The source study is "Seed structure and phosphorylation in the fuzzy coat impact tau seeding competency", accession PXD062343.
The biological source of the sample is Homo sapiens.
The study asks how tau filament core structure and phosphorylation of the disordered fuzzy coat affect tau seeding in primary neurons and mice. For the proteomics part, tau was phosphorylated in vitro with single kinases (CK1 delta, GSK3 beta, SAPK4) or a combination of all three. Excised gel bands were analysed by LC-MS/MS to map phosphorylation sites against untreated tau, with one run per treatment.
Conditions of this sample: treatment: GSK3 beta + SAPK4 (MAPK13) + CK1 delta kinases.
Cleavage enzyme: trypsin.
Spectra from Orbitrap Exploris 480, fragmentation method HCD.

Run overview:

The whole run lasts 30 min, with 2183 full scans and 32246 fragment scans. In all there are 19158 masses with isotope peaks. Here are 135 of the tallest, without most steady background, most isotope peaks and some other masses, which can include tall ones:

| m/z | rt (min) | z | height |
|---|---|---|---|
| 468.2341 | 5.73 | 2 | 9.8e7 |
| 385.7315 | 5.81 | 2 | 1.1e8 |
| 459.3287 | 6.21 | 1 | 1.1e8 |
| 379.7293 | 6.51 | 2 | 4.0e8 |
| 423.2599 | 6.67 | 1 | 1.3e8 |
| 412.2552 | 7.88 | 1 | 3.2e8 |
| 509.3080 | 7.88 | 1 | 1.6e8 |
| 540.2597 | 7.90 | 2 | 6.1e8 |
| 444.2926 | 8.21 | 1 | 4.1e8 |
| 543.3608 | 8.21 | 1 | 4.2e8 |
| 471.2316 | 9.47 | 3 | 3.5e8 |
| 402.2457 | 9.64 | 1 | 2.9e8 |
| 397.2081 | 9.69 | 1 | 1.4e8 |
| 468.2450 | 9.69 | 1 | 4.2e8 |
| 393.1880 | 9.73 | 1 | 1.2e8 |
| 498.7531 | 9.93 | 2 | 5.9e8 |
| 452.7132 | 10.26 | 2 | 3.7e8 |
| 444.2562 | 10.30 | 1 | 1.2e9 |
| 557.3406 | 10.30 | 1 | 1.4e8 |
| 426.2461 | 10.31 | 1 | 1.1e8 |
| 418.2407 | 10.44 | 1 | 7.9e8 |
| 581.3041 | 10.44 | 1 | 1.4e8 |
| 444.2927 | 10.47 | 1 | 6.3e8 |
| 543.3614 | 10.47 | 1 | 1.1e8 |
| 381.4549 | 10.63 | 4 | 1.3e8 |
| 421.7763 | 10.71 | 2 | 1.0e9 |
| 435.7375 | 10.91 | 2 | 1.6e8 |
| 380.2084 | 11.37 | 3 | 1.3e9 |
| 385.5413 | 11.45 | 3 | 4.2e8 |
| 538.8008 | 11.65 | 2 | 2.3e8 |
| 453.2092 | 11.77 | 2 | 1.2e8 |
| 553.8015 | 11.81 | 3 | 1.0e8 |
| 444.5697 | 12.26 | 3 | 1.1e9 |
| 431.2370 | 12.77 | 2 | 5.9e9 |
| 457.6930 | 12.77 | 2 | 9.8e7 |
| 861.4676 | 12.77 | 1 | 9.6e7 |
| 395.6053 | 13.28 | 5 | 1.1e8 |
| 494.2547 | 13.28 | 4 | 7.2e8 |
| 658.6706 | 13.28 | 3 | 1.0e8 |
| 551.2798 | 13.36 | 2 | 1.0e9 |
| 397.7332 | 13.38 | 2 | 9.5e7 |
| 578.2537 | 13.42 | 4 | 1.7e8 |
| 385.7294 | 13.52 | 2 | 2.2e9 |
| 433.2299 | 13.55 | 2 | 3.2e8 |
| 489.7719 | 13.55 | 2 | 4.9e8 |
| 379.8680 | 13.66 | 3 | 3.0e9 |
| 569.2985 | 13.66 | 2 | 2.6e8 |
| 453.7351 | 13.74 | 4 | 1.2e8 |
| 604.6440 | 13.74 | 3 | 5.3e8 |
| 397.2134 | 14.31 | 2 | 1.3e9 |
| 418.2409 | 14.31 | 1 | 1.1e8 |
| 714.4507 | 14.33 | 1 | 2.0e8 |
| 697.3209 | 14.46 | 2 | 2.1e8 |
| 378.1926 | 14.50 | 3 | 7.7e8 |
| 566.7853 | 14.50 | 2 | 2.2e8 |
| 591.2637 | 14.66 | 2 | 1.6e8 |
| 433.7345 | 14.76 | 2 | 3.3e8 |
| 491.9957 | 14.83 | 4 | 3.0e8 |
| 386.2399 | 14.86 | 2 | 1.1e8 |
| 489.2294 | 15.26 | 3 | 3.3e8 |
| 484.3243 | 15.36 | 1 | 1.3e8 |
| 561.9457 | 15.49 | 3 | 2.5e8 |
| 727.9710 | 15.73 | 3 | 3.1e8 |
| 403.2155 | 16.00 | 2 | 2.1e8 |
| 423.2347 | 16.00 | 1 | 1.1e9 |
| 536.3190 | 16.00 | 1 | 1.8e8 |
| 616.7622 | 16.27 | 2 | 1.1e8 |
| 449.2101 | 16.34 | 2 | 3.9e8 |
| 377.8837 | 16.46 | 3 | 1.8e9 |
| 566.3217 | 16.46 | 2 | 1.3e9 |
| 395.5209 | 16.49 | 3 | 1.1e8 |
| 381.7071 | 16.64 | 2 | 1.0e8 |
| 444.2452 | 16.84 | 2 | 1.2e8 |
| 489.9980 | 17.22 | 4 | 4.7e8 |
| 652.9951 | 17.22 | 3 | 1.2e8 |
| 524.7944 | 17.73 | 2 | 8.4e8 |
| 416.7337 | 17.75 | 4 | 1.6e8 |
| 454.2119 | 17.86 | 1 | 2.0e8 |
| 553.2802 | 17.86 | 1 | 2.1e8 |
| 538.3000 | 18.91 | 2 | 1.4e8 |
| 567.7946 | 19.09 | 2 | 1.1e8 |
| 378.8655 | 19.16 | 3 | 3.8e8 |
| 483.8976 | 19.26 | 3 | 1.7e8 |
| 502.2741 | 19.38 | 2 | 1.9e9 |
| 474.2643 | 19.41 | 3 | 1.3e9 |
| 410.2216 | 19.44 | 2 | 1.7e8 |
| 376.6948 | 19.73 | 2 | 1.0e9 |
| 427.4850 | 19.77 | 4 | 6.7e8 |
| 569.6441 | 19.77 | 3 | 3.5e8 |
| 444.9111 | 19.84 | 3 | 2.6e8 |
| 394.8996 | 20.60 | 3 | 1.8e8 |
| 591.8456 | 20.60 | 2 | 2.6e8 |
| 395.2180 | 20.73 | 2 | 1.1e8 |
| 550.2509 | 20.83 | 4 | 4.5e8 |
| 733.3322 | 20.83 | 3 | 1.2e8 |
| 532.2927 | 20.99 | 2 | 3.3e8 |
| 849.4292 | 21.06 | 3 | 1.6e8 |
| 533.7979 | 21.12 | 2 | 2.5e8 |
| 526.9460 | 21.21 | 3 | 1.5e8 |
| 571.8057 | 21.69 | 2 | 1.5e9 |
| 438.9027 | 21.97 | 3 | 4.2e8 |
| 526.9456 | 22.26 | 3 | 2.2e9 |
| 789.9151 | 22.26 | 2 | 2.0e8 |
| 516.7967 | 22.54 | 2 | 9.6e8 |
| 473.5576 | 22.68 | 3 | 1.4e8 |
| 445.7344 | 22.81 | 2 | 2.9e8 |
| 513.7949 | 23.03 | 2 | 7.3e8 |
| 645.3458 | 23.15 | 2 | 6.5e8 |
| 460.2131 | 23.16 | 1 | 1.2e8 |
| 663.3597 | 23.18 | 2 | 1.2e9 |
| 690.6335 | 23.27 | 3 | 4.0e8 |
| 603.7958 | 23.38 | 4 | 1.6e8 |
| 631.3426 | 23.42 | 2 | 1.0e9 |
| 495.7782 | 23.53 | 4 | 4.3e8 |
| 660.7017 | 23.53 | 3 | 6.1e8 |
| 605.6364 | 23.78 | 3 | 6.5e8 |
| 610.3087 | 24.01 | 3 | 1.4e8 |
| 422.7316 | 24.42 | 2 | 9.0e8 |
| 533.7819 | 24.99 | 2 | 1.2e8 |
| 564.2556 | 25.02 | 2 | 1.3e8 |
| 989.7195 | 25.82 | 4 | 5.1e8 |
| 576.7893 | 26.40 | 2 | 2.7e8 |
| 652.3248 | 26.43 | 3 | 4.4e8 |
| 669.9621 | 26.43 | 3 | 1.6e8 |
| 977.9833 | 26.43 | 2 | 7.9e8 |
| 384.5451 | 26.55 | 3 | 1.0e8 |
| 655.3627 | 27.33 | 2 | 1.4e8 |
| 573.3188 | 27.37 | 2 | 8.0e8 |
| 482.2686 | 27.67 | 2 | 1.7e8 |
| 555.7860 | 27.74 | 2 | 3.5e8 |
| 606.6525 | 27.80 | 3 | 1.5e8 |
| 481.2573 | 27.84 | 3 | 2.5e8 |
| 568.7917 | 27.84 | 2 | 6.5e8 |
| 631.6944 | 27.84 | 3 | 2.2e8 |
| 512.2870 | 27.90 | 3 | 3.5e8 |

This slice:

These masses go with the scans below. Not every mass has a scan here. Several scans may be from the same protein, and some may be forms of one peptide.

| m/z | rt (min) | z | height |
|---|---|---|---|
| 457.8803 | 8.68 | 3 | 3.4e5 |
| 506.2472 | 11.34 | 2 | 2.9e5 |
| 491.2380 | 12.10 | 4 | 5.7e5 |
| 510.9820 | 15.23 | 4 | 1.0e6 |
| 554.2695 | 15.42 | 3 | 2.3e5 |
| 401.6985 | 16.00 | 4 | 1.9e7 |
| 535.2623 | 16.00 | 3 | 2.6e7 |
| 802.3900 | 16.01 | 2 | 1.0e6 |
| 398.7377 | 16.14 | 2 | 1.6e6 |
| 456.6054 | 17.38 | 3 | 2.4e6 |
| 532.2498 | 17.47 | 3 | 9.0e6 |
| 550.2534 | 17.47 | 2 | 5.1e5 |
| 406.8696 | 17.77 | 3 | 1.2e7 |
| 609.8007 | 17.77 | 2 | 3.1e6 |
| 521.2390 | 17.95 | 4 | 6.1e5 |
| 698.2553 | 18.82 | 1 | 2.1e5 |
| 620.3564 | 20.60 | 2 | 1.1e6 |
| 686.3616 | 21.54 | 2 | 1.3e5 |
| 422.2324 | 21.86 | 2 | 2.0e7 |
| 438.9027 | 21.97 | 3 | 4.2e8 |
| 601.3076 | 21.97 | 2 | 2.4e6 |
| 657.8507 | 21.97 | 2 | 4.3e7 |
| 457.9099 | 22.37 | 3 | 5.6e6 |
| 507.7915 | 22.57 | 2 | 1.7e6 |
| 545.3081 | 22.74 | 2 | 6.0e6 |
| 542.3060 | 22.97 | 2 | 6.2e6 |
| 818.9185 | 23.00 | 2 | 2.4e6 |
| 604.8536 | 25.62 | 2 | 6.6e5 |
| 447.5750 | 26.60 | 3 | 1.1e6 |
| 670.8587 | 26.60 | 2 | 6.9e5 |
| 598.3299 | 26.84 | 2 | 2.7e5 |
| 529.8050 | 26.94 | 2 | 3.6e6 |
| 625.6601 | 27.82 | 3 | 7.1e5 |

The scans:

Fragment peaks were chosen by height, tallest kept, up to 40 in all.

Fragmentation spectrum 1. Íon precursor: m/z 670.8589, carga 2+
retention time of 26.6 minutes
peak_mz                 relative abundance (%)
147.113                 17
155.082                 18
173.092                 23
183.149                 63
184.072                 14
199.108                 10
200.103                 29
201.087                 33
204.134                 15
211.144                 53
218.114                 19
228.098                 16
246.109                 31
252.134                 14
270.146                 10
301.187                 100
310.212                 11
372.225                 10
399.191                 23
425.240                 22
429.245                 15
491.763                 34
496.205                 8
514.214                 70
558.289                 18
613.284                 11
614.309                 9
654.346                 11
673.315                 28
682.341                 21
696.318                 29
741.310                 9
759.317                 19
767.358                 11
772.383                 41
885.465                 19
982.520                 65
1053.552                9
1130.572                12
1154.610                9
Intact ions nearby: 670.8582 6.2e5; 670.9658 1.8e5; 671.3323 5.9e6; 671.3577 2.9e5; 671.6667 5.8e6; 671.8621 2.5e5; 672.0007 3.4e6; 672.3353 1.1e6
Ranked matches: unknown

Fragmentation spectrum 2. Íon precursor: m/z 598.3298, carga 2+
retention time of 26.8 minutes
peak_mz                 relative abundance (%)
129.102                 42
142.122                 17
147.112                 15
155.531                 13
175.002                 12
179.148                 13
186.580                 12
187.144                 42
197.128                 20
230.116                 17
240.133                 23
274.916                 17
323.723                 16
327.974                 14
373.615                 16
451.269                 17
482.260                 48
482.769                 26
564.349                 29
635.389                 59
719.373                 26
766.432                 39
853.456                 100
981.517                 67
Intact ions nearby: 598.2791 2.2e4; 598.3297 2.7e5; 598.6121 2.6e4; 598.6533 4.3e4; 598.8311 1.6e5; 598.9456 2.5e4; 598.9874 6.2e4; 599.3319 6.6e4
Ranked matches:
#1 LTQSMAIIRY, confident, 99%
Source protein: Glutathione S-transferase class-mu 26 kDa isozyme (P08515, Schistosoma japonicum)
Peak assignments:
451.27	y3
564.35	y4
635.39	y5
766.43	y6
853.46	y7
981.52	y8
482.26	y8-H2O^2
197.13	b2-H2O
187.14	a2
230.12	internal-TQ

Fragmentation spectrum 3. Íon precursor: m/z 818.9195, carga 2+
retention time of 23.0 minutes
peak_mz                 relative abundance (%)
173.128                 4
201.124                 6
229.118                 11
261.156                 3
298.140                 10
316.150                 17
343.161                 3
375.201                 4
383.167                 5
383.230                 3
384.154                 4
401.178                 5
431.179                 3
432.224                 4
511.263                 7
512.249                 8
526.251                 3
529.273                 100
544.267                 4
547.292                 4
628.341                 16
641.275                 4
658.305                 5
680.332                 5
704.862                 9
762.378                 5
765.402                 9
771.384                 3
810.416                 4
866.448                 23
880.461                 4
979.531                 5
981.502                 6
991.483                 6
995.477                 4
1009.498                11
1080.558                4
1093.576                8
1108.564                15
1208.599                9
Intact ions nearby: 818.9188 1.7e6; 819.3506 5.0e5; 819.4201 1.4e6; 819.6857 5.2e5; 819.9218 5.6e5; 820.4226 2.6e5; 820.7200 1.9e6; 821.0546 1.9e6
Ranked matches:
#1 YDGGHKLTGYIVE(cam)K, doubtful, 35%
#2 something else, leaning, 65%
Source protein: Titin (TTN, Q8WZ42), if the peptide is right
Peak assignments:
765.40	y6
866.45	y7
979.53	y8
316.15	y2-NH3

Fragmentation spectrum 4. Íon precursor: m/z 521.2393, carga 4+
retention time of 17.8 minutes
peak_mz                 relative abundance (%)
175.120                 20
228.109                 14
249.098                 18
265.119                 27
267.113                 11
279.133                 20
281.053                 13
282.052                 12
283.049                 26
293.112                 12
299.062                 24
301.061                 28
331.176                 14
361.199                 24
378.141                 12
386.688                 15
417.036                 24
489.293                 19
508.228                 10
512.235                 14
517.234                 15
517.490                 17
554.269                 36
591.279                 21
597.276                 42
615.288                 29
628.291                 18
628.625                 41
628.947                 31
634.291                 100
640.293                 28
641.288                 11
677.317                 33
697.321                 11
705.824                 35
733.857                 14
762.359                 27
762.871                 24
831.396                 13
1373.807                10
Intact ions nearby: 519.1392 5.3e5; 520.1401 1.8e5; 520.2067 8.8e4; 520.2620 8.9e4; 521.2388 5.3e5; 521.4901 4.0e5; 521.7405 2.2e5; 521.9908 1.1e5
Ranked matches:
#1 YEEHLYERD(cam)EGDKWR, doubtful, 20%
#2 YEEHLYERDE(cam)GDKWR, doubtful, 15%
#3 YEEHLYE(cam)RDEGDKWR, doubtful, 15%
#4 YEEH(cam)LYERDEGDKWR, doubtful, 10%
#5 something else, tentative, 40%
Source protein: Glutathione S-transferase class-mu 26 kDa isozyme (P08515, Schistosoma japonicum), if the peptide is right
Peak assignments, taking the likeliest candidate:
175.12	y1
361.20	y2
489.29	y3
331.18	y5^2
705.82	y10^2
762.36	y11^2
554.27	y12^3
597.28	y13^3
640.29	y14^3
293.11	b2
386.69	y6-H2O^2
615.29	y9-H2O^2
697.32	y10-NH3^2
265.12	a2

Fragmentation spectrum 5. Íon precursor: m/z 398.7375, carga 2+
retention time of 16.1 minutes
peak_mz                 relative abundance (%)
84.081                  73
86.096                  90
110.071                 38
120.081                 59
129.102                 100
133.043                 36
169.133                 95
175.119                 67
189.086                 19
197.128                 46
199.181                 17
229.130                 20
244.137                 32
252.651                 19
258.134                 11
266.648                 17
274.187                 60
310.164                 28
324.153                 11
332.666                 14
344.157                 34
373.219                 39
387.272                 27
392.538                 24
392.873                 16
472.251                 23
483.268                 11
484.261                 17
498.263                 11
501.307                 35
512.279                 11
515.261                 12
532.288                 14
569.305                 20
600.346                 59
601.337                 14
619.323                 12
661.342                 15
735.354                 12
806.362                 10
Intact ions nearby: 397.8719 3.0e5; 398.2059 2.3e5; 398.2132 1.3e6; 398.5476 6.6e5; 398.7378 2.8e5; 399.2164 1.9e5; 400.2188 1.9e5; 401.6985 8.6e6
Ranked matches:
#1 (+26)-GLVQPTR, fairly confident, 85%
#2 something else, doubtful, 15%
Source protein: Glutathione S-transferase class-mu 26 kDa isozyme (P08515, Schistosoma japonicum)
Peak assignments:
175.12	y1
373.22	y3
600.35	y5
197.13	b2
483.27	y4-H2O
484.26	y4-NH3
169.13	a2
86.10	imm L/I

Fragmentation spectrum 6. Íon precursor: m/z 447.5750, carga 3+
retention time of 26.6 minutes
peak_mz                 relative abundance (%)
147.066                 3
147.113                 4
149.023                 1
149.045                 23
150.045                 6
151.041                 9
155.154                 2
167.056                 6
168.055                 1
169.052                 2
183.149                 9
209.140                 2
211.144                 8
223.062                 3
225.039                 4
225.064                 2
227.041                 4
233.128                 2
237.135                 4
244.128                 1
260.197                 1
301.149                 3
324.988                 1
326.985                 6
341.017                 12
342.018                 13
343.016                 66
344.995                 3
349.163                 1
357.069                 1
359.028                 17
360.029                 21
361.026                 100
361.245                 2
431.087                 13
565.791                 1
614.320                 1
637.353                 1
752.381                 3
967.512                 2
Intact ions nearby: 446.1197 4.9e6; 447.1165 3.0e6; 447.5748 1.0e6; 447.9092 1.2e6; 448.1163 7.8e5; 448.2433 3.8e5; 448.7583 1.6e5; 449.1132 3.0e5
Ranked matches:
#1 (+26)-IAYSKDFETLK, doubtful, 35%
#2 something else, leaning, 65%
Source protein: Glutathione S-transferase class-mu 26 kDa isozyme (P08515, Schistosoma japonicum), if the peptide is right
Peak assignments:
147.11	y1
260.20	y2
361.25	y3
637.35	y5
752.38	y6
967.51	y8
565.79	y9^2
211.14	b2
237.14	y4-NH3^2
183.15	a2

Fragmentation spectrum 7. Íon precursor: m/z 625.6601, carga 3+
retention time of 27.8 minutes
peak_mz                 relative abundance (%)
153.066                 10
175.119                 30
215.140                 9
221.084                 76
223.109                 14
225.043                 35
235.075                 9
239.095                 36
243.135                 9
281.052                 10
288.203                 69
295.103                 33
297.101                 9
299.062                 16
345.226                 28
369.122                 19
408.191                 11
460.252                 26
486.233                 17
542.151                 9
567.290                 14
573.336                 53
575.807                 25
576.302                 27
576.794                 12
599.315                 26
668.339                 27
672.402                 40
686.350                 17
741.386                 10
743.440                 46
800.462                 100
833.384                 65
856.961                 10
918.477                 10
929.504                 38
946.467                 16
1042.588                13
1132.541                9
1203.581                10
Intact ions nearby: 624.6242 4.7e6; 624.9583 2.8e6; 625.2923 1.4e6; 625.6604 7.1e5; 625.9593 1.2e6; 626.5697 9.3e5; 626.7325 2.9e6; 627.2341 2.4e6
Ranked matches:
#1 ERAEISM(ox)LEGAVLD(cam)IR, leaning, 75%
#2 something else, doubtful, 25%
Source protein: Glutathione S-transferase class-mu 26 kDa isozyme (P08515, Schistosoma japonicum), if the peptide is right
Peak assignments:
175.12	y1
288.20	y2
460.25	y3
573.34	y4
672.40	y5
743.44	y6
800.46	y7
929.50	y8
1042.59	y9
486.23	b4
599.32	b5
686.35	b6
833.38	b7
946.47	b8
1132.54	b10
668.34	b6-H2O
408.19	b7-H2O^2
918.48	a8
215.14	internal-EI-CO
235.08	internal-SM(ox)
243.14	internal-EI

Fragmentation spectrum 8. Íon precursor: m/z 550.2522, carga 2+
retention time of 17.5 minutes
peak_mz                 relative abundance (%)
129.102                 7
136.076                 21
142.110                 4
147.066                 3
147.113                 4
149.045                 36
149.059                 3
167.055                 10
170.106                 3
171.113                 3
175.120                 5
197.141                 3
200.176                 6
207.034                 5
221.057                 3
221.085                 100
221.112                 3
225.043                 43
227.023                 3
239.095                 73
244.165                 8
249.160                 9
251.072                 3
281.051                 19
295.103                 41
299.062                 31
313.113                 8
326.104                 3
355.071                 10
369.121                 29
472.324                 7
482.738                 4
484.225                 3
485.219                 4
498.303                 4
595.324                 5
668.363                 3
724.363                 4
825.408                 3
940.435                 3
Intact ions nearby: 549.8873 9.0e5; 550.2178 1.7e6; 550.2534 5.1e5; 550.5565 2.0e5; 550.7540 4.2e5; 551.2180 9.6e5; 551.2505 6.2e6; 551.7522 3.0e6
Ranked matches: no confident match

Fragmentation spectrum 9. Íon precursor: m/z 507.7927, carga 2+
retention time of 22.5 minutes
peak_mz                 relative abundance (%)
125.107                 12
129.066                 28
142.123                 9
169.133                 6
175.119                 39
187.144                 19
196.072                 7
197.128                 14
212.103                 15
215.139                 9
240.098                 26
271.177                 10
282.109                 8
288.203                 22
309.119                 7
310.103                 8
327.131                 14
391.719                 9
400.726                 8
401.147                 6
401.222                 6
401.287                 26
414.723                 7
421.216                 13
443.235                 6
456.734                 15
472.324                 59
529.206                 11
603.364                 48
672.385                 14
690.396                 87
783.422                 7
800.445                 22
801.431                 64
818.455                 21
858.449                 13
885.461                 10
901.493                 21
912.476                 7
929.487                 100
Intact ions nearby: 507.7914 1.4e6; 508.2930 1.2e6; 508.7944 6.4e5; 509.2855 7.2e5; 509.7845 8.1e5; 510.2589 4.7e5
Ranked matches:
#1 LT(-h2o)QSMAIIR, tentative, 60%
#2 LTQS(-h2o)MAIIR, doubtful, 25%
#3 something else, doubtful, 15%
Source protein: Glutathione S-transferase class-mu 26 kDa isozyme (P08515, Schistosoma japonicum)
Peak assignments, taking the likeliest candidate:
175.12	y1
288.20	y2
401.29	y3
472.32	y4
603.36	y5
690.40	y6
818.46	y7
901.49	y8
197.13	b2
271.18	y2-NH3
672.39	y6-H2O
800.45	y7-H2O
801.43	y7-NH3
400.73	y7-H2O^2
401.22	y7-NH3^2
169.13	a2
212.10	internal-T(-h2o)Q

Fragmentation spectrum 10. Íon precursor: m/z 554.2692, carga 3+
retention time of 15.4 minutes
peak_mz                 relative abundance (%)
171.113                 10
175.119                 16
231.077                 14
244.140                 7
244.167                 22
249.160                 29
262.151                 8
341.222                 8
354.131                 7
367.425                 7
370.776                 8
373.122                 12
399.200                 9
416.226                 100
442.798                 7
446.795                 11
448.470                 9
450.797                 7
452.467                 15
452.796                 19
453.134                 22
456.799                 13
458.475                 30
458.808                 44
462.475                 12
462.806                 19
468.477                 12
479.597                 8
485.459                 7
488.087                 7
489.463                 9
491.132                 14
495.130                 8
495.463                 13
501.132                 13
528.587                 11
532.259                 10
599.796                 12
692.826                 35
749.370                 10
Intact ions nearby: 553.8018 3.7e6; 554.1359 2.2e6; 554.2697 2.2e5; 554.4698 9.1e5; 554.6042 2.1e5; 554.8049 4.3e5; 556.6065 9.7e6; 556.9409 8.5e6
Ranked matches:
#1 YIADKHNM(cam)LGGC(cam)PK, doubtful, 15%
#2 YIADKH(cam)NMLGGC(cam)PK, doubtful, 10%
#3 YIADK(cam)HNMLGGC(cam)PK, doubtful, 5%
#4 something else, leaning, 70%
Source protein: Glutathione S-transferase class-mu 26 kDa isozyme (P08515, Schistosoma japonicum), if the peptide is right
Peak assignments, taking the likeliest candidate:
244.17	y2
599.80	y10^2
692.83	y12^2
749.37	y13^2
249.16	a2

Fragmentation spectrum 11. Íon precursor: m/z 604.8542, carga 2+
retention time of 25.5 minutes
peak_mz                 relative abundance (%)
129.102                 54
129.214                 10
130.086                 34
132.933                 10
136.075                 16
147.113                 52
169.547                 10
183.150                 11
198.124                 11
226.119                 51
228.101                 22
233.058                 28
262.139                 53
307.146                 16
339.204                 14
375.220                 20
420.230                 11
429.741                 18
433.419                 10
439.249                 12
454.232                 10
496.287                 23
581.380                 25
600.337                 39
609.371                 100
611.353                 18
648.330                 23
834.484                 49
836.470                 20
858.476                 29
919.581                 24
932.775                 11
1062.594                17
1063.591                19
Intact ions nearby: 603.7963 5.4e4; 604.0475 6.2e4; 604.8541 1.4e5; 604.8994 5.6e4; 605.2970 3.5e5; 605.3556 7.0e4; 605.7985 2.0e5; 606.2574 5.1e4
Ranked matches:
#1 (+26)-RIEAIPQIDK, leaning, 70%
#2 something else, doubtful, 30%
Source protein: Glutathione S-transferase class-mu 26 kDa isozyme (P08515, Schistosoma japonicum), if the peptide is right
Peak assignments:
147.11	y1
262.14	y2
375.22	y3
600.34	y5
496.29	b4
609.37	b5
834.48	b7
1062.59	b9
129.10	y1-H2O
130.09	y1-NH3
581.38	a5
198.12	internal-PQ-CO
226.12	internal-PQ
339.20	internal-IPQ
454.23	internal-PQID
1063.59	b9+i

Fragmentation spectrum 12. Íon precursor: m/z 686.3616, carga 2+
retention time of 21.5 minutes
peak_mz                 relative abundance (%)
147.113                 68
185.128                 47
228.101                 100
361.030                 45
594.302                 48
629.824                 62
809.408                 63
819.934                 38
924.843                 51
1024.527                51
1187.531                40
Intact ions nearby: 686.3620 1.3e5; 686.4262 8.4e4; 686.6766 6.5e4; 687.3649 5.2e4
Ranked matches:
#1 IAYSKD(cam)FETLK, tentative, 40%
#2 IAYSKDFE(cam)TLK, doubtful, 30%
#3 something else, doubtful, 30%
Source protein: Glutathione S-transferase class-mu 26 kDa isozyme (P08515, Schistosoma japonicum), if the peptide is right
Peak assignments, taking the likeliest candidate:
147.11	y1
809.41	y6
1024.53	y8
594.30	y9^2
629.82	y10^2
185.13	b2

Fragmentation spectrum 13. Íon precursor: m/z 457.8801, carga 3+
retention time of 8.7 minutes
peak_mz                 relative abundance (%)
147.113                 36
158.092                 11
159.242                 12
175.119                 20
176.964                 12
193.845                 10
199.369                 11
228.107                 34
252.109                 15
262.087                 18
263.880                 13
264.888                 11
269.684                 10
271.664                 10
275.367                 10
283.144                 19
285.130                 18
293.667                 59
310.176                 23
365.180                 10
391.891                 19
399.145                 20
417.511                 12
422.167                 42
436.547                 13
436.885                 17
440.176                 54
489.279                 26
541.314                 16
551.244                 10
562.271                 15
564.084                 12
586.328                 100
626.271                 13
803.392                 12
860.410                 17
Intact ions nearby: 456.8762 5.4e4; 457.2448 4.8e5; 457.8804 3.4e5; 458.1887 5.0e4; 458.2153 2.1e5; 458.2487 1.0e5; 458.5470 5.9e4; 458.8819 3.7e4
Ranked matches:
#1 HNM(ox)LGGC(cam)PK(cam)ER, tentative, 40%
#2 HNM(ox)LGGC(cam)PKE(cam)R, doubtful, 30%
#3 something else, doubtful, 30%
Source protein: Glutathione S-transferase class-mu 26 kDa isozyme (P08515, Schistosoma japonicum), if the peptide is right
Peak assignments, taking the likeliest candidate:
175.12	y1
489.28	y3
586.33	y4
293.67	y4^2
803.39	y6
860.41	y7
252.11	b2
399.15	b3
285.13	b5^2
626.27	b6
158.09	y1-NH3
551.24	b5-H2O
562.27	b6-CH4SO
436.55	precursor-CH4SO^3
262.09	internal-NM(ox)
436.89	precursor-CH4SO^3+i

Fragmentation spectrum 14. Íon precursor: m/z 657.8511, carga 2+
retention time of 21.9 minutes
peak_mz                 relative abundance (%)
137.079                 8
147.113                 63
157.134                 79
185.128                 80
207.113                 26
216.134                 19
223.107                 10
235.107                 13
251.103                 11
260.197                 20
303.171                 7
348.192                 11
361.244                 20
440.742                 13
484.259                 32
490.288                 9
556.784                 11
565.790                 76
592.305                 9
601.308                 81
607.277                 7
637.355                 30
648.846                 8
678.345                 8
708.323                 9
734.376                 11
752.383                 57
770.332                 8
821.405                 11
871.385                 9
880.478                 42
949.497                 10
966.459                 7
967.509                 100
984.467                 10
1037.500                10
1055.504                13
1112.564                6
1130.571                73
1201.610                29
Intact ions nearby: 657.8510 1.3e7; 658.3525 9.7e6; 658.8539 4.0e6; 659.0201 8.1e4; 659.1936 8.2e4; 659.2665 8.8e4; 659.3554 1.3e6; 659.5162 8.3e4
Ranked matches:
#1 IAYSKDFETLK, confident, 99%
Source protein: Glutathione S-transferase class-mu 26 kDa isozyme (P08515, Schistosoma japonicum)
Peak assignments:
147.11	y1
260.20	y2
361.24	y3
490.29	y4
637.36	y5
752.38	y6
880.48	y7
440.74	y7^2
967.51	y8
484.26	y8^2
1130.57	y9
565.79	y9^2
1201.61	y10
601.31	y10^2
185.13	b2
348.19	b3
678.35	b6
1055.50	b9
734.38	y6-H2O
949.50	y8-H2O
1112.56	y9-H2O
556.78	y9-H2O^2
592.31	y10-H2O^2
1037.50	b9-H2O
157.13	a2
648.85	precursor-H2O^2
207.11	internal-AY-CO
216.13	internal-SK
223.11	internal-YS-CO
235.11	internal-AY
251.10	internal-YS

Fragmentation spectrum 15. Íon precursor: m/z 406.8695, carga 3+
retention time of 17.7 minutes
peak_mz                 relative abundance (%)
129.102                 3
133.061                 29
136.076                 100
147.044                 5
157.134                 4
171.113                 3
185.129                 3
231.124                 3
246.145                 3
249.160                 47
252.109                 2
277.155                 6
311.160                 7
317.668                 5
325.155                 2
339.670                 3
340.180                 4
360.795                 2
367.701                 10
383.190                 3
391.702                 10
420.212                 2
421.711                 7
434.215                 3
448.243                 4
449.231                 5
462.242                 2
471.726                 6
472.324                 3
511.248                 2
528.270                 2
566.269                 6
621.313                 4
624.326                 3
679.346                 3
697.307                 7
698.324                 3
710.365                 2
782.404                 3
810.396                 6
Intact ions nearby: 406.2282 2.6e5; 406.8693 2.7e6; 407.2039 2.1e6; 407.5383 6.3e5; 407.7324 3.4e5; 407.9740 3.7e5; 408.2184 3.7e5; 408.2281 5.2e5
Ranked matches:
#1 YIADKHNMLGG, confident, 99%
Source protein: Glutathione S-transferase class-mu 26 kDa isozyme (P08515, Schistosoma japonicum)
Peak assignments:
133.06	y2
246.15	y3
471.73	y9^2
528.27	y10^2
277.16	b2
421.71	b7^2
710.37	b6-H2O
249.16	a2
157.13	internal-IA-CO
171.11	internal-LG
185.13	internal-IA
252.11	internal-HN
511.25	internal-KHNM
136.08	imm Y

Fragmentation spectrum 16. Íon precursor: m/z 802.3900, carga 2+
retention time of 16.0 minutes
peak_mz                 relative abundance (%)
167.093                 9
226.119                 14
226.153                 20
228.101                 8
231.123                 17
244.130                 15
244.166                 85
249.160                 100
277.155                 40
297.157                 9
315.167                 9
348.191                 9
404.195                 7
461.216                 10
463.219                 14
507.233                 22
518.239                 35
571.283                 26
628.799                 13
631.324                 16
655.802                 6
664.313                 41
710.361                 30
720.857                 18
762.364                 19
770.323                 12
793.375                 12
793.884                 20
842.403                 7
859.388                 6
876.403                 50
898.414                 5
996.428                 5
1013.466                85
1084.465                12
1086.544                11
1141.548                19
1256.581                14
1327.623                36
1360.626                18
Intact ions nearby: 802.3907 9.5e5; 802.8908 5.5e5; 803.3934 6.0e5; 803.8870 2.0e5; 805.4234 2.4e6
Compared with scan 15, this peptide measures about 385.18 Da heavier. Recurring here: scan 15's b2. Moved by the same mass, divided by the ion's charge: that scan's y2 to 518.24 (y5 here), y3 to 631.32 (y6 here), y9^2 to 664.31 (y12^2 here), y10^2 to 720.86 (y13^2 here).
Ranked matches:
#1 YIADKHNMLGGC(cam)PK, confident, 99%
Source protein: Glutathione S-transferase class-mu 26 kDa isozyme (P08515, Schistosoma japonicum)
Peak assignments:
244.17	y2
404.20	y3
461.22	y4
518.24	y5
631.32	y6
762.36	y7
876.40	y8
1013.47	y9
507.23	y9^2
1141.55	y10
571.28	y10^2
1256.58	y11
628.80	y11^2
1327.62	y12
664.31	y12^2
720.86	y13^2
277.16	b2
348.19	b3
463.22	b4
842.40	b7
1086.54	b9
1360.63	b12
226.15	y2-H2O
859.39	y8-NH3
996.43	y9-NH3
655.80	y12-NH3^2
710.36	b6-H2O
249.16	a2
793.38	precursor-H2O^2
793.88	precursor-NH3^2
244.13	internal-DK
315.17	internal-ADK

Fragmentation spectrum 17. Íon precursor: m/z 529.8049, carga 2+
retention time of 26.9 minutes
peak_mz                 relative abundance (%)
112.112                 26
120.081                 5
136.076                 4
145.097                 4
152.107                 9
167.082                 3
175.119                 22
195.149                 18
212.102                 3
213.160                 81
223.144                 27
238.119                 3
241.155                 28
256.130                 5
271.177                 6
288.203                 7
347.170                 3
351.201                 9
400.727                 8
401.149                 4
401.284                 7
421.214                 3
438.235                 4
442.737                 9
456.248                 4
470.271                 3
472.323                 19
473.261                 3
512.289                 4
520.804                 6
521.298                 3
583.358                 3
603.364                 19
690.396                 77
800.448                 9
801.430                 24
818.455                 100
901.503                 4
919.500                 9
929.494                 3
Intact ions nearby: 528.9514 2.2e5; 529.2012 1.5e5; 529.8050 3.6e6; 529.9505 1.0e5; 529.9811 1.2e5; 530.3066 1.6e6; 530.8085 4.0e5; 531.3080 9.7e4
Ranked matches:
#1 (+26)-LTQSMAIIR, fairly confident, 85%
#2 something else, doubtful, 15%
Source protein: Glutathione S-transferase class-mu 26 kDa isozyme (P08515, Schistosoma japonicum)
Peak assignments:
175.12	y1
288.20	y2
401.28	y3
472.32	y4
603.36	y5
690.40	y6
818.46	y7
919.50	y8
241.16	b2
456.25	b4
271.18	y2-NH3
800.45	y7-H2O
801.43	y7-NH3
400.73	y7-H2O^2
223.14	b2-H2O
351.20	b3-H2O
438.24	b4-H2O
112.11	a1
213.16	a2
520.80	precursor-H2O^2

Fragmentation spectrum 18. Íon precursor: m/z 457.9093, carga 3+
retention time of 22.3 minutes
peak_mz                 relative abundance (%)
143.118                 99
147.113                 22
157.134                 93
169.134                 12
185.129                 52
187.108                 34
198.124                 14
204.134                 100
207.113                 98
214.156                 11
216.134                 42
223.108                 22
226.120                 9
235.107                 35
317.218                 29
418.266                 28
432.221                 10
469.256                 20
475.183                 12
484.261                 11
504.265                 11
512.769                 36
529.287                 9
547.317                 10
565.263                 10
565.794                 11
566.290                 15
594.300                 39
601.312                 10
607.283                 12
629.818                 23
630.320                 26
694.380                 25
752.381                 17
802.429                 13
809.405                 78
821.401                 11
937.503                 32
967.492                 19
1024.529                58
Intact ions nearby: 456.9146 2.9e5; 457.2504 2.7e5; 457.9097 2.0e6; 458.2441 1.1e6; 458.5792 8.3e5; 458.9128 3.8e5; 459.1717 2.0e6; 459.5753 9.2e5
Ranked matches: no reliable match

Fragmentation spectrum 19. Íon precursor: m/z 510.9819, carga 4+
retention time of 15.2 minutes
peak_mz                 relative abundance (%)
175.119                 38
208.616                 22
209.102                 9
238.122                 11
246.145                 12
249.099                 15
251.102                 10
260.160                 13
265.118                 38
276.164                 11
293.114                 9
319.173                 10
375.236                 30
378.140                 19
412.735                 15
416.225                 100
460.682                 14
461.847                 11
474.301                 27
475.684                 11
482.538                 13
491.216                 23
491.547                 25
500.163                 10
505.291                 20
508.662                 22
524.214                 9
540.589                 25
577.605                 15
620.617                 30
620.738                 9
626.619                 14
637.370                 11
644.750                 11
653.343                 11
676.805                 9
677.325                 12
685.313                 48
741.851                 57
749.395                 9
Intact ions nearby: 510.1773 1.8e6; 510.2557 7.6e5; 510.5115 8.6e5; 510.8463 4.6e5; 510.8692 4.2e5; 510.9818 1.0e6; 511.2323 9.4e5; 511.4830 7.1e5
Ranked matches:
#1 YEEHLYERDEGDKW(ox)R, leaning, 70%
#2 something else, doubtful, 30%
Source protein: Glutathione S-transferase class-mu 26 kDa isozyme (P08515, Schistosoma japonicum), if the peptide is right
Peak assignments:
175.12	y1
505.29	y3
685.31	y10^2
741.85	y11^2
540.59	y12^3
626.62	y14^3
293.11	b2
676.81	y10-NH3^2
265.12	a2

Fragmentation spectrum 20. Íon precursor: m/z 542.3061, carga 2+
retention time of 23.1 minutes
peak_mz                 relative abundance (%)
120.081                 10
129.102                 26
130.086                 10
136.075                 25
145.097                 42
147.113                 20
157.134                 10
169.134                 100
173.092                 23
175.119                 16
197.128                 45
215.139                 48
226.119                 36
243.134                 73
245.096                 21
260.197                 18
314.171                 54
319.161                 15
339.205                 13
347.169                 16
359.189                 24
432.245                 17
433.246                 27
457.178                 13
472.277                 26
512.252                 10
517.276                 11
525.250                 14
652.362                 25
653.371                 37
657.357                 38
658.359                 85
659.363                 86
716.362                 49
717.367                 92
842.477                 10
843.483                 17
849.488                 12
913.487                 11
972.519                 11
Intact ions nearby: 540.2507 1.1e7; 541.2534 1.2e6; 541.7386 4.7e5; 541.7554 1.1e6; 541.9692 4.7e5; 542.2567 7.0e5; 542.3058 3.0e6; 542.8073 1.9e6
Ranked matches:
#1 IEAIPQID(cam)K, fairly confident, 90%
Source protein: Glutathione S-transferase class-mu 26 kDa isozyme (P08515, Schistosoma japonicum)
Peak assignments:
147.11	y1
319.16	y2
432.25	y3
657.36	y5
243.13	b2
314.17	b3
652.36	b6
129.10	y1-H2O
130.09	y1-NH3
215.14	a2
339.21	internal-IPQ

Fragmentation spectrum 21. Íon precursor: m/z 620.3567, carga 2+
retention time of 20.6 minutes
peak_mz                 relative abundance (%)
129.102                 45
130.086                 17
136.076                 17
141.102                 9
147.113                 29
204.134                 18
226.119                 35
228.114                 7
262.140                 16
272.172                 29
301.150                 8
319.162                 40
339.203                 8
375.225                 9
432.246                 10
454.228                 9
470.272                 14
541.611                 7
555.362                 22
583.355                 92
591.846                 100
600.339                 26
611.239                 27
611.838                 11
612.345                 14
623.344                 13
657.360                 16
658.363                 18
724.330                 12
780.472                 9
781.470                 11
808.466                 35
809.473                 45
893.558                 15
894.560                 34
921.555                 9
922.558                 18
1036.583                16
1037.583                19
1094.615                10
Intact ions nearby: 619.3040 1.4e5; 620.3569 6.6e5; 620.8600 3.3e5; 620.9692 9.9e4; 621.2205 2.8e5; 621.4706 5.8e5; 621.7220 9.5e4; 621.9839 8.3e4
Compared with scan 20, this peptide measures about 156.10 Da heavier. Shared peaks include that scan's y1, y2, y3 and y5. Shifted by that mass: scan 20's b3 to 470.27 (b4 here), b6 to 808.47 (b7 here).
Ranked matches:
#1 RIEAIPQID(cam)K, leaning, 75%
#2 something else, doubtful, 25%
Source protein: Glutathione S-transferase class-mu 26 kDa isozyme (P08515, Schistosoma japonicum), if the peptide is right
Peak assignments:
147.11	y1
319.16	y2
432.25	y3
657.36	y5
470.27	b4
583.36	b5
808.47	b7
921.56	b8
129.10	y1-H2O
130.09	y1-NH3
301.15	y2-H2O
555.36	a5
780.47	a7
893.56	a8
611.84	precursor-NH3^2
339.20	internal-IPQ

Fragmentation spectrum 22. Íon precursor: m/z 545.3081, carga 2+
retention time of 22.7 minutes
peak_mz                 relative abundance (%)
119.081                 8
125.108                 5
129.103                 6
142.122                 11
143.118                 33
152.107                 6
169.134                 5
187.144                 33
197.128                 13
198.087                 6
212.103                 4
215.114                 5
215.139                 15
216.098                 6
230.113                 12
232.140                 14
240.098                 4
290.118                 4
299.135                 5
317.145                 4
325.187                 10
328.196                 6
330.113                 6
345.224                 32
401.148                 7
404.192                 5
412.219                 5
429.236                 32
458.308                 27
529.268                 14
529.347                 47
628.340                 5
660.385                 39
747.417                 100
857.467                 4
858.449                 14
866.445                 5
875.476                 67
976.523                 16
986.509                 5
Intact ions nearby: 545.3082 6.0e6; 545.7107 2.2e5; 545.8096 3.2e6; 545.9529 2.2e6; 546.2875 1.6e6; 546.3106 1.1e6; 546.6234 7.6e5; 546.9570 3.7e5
Ranked matches: none found

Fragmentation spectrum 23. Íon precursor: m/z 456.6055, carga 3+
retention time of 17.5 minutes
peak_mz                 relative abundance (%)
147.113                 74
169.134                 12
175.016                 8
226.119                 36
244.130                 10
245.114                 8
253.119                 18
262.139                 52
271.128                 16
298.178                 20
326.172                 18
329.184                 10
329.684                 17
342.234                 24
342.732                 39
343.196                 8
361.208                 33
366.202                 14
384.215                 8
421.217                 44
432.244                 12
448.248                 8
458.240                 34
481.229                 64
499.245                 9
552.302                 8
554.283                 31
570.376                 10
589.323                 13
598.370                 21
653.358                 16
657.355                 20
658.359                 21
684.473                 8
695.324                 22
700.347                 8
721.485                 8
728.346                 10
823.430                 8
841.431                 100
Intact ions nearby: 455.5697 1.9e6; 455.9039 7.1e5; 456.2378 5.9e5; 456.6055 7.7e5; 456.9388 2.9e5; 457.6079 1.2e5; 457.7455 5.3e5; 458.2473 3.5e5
Ranked matches: unidentified

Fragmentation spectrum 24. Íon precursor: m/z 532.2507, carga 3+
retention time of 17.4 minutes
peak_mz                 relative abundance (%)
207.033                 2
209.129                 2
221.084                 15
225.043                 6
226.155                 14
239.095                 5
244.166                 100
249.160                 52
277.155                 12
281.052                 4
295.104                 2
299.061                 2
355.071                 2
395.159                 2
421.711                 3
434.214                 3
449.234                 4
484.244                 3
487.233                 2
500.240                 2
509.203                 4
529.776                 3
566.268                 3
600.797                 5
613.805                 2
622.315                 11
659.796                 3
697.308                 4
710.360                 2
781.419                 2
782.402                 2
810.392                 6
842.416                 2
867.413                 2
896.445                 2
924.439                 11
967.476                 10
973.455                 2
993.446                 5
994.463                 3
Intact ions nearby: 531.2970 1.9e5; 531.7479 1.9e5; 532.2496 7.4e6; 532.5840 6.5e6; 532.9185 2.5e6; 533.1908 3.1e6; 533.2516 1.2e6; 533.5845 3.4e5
Ranked matches:
#1 YIADKHNMLGGC(triox)PK, tentative, 40%
#2 something else, tentative, 60%
Source protein: Glutathione S-transferase class-mu 26 kDa isozyme (P08515, Schistosoma japonicum), if the peptide is right
Peak assignments:
244.17	y2
395.16	y3
509.20	y5
659.80	y12^2
277.16	b2
842.42	b7
421.71	b7^2
973.46	b8
487.23	b8^2
600.80	b11^2
226.16	y2-H2O
710.36	b6-H2O
249.16	a2

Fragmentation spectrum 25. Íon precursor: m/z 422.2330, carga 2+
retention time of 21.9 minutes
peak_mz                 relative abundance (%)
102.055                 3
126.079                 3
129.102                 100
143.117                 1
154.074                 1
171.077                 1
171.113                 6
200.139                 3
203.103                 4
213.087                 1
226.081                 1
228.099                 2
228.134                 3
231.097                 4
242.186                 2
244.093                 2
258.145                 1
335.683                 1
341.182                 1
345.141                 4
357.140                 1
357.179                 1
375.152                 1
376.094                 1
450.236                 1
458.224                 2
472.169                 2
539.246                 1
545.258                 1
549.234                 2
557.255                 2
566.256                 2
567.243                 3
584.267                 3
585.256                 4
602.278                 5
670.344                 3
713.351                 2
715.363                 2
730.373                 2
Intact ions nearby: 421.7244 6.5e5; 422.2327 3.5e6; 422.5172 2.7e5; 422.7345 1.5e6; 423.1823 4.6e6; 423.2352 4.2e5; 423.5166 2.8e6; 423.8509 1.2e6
Ranked matches:
#1 KLEDNPK, tentative, 40%
#2 something else, tentative, 60%
Peak assignments:
602.28	y5
715.36	y6
242.19	b2
129.10	y1-H2O
341.18	y3-NH3
584.27	y5-H2O
585.26	y5-NH3
102.06	imm E

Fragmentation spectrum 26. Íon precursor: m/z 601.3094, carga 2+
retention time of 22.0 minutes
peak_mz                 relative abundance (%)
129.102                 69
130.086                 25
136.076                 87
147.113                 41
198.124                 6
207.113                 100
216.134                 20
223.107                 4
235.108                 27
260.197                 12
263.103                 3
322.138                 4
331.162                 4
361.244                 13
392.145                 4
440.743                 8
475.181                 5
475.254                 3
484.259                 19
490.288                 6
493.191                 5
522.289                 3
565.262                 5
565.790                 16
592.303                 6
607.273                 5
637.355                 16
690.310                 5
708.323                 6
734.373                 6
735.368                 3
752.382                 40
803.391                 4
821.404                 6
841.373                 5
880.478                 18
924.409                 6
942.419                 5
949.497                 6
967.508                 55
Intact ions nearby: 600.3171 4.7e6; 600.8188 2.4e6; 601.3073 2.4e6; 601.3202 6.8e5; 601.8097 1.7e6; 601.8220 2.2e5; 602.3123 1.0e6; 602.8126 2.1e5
Compared with scan 14, the neutral mass is about 113.08 Da lighter. The two peak together, so the shorter may have broken off the longer in the ion source. Shared peaks include that scan's y4, y5, y6, y7, y7^2, y8, y8^2 and y9^2. Shifted by that mass: that scan's b3 to 235.11 (b2 here), b6 to 565.26 (b5 here), b9 to 942.42 (b8 here).
Ranked matches:
#1 AYSKDFETLK, confident, 99%
Source protein: Glutathione S-transferase class-mu 26 kDa isozyme (P08515, Schistosoma japonicum)
Peak assignments:
147.11	y1
260.20	y2
361.24	y3
490.29	y4
637.36	y5
752.38	y6
880.48	y7
440.74	y7^2
967.51	y8
484.26	y8^2
565.79	y9^2
235.11	b2
322.14	b3
565.26	b5
841.37	b7
942.42	b8
129.10	y1-H2O
130.09	y1-NH3
734.37	y6-H2O
949.50	y8-H2O
475.25	y8-H2O^2
924.41	b8-H2O
207.11	a2
592.30	precursor-H2O^2
198.12	internal-SK-H2O
216.13	internal-SK
263.10	internal-DF
331.16	internal-SKD
392.15	internal-DFE
493.19	internal-DFET
136.08	imm Y

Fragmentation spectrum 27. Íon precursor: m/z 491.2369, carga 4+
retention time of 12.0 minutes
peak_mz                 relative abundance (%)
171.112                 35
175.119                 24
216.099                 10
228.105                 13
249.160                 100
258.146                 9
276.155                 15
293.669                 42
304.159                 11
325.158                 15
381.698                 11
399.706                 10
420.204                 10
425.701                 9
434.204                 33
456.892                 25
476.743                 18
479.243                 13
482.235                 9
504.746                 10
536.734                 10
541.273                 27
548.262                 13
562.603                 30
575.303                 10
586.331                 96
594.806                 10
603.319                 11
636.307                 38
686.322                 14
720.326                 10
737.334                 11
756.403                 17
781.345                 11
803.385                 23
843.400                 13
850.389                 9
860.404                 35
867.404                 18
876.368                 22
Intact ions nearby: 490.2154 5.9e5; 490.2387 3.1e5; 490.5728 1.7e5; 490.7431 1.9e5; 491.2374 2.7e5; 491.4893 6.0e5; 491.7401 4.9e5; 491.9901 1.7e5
Ranked matches:
#1 YIADKHNM(ox)LGGC(cam)PK(cam)ER, leaning, 65%
#2 YIADKHNM(ox)LGGC(cam)PKE(cam)R, doubtful, 5%
#3 something else, doubtful, 30%
Source protein: Glutathione S-transferase class-mu 26 kDa isozyme (P08515, Schistosoma japonicum), if the peptide is right
Peak assignments, taking the likeliest candidate:
175.12	y1
304.16	y2
586.33	y4
293.67	y4^2
803.39	y6
860.40	y7
686.32	y11^2
843.40	y14^2
562.60	y14^3
737.33	b13^2
249.16	a2
171.11	internal-LG

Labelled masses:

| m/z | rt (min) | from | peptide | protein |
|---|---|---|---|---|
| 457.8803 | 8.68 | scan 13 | HNM(ox)LGGC(cam)PK(cam)ER (only a guess) | Glutathione S-transferase class-mu 26 kDa isozyme (P08515), if the peptide is right |
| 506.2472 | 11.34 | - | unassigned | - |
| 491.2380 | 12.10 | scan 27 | YIADKHNM(ox)LGGC(cam)PK(cam)ER (uncertain) | Glutathione S-transferase class-mu 26 kDa isozyme (P08515), if the peptide is right |
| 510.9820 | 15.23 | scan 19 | YEEHLYERDEGDKW(ox)R (uncertain) | Glutathione S-transferase class-mu 26 kDa isozyme (P08515), if the peptide is right |
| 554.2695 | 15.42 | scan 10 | YIADKHNM(cam)LGGC(cam)PK (only a guess) | Glutathione S-transferase class-mu 26 kDa isozyme (P08515), if the peptide is right |
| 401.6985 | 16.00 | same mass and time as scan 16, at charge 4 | YIADKHNMLGGC(cam)PK | Glutathione S-transferase class-mu 26 kDa isozyme (P08515) |
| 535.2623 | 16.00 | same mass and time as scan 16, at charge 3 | YIADKHNMLGGC(cam)PK | Glutathione S-transferase class-mu 26 kDa isozyme (P08515) |
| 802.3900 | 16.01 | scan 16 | YIADKHNMLGGC(cam)PK | Glutathione S-transferase class-mu 26 kDa isozyme (P08515) |
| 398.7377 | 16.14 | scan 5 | (+26)-GLVQPTR | Glutathione S-transferase class-mu 26 kDa isozyme (P08515) |
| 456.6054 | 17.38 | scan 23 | unassigned | - |
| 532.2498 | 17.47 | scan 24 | YIADKHNMLGGC(triox)PK (only a guess) | Glutathione S-transferase class-mu 26 kDa isozyme (P08515), if the peptide is right |
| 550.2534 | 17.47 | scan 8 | unassigned | - |
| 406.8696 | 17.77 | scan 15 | YIADKHNMLGG | Glutathione S-transferase class-mu 26 kDa isozyme (P08515) |
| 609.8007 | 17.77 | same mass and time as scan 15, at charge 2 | YIADKHNMLGG | Glutathione S-transferase class-mu 26 kDa isozyme (P08515) |
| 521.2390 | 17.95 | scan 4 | YEEHLYERD(cam)EGDKWR (only a guess) | Glutathione S-transferase class-mu 26 kDa isozyme (P08515), if the peptide is right |
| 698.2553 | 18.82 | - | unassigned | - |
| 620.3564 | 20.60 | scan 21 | RIEAIPQID(cam)K (uncertain) | Glutathione S-transferase class-mu 26 kDa isozyme (P08515), if the peptide is right |
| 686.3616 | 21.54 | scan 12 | IAYSKD(cam)FETLK (only a guess) | Glutathione S-transferase class-mu 26 kDa isozyme (P08515), if the peptide is right |
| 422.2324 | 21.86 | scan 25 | KLEDNPK (only a guess) | - |
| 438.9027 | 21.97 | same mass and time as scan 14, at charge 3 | IAYSKDFETLK | Glutathione S-transferase class-mu 26 kDa isozyme (P08515) |
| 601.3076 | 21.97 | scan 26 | AYSKDFETLK | Glutathione S-transferase class-mu 26 kDa isozyme (P08515) |
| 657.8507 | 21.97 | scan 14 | IAYSKDFETLK | Glutathione S-transferase class-mu 26 kDa isozyme (P08515) |
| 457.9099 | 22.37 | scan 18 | unassigned | - |
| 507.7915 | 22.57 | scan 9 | LT(-h2o)QSMAIIR (site uncertain) | Glutathione S-transferase class-mu 26 kDa isozyme (P08515) |
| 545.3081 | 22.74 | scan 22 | unassigned | - |
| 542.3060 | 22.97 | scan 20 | IEAIPQID(cam)K | Glutathione S-transferase class-mu 26 kDa isozyme (P08515) |
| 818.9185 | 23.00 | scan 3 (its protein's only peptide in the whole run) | YDGGHKLTGYIVE(cam)K (only a guess) | TTN, if the peptide is right (rests on one peptide) |
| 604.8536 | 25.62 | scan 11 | (+26)-RIEAIPQIDK (uncertain) | Glutathione S-transferase class-mu 26 kDa isozyme (P08515), if the peptide is right |
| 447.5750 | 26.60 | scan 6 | (+26)-IAYSKDFETLK (only a guess) | Glutathione S-transferase class-mu 26 kDa isozyme (P08515), if the peptide is right |
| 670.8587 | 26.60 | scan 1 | unassigned | - |
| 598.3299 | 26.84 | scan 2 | LTQSMAIIRY | Glutathione S-transferase class-mu 26 kDa isozyme (P08515) |
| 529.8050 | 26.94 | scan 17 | (+26)-LTQSMAIIR | Glutathione S-transferase class-mu 26 kDa isozyme (P08515) |
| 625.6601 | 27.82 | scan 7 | ERAEISM(ox)LEGAVLD(cam)IR (uncertain) | Glutathione S-transferase class-mu 26 kDa isozyme (P08515), if the peptide is right |

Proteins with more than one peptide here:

- Scans 2, 5, 9, 14, 15, 16, 17, 20 and 26: 8 peptides of Glutathione S-transferase class-mu 26 kDa isozyme (P08515, Schistosoma japonicum). These scans cover residues 12-18, 65-87, 109-119 and 183-191 of its 218 residues. Scans 4, 6, 7, 10, 11, 12, 13, 19, 21, 24 and 27 may belong here too.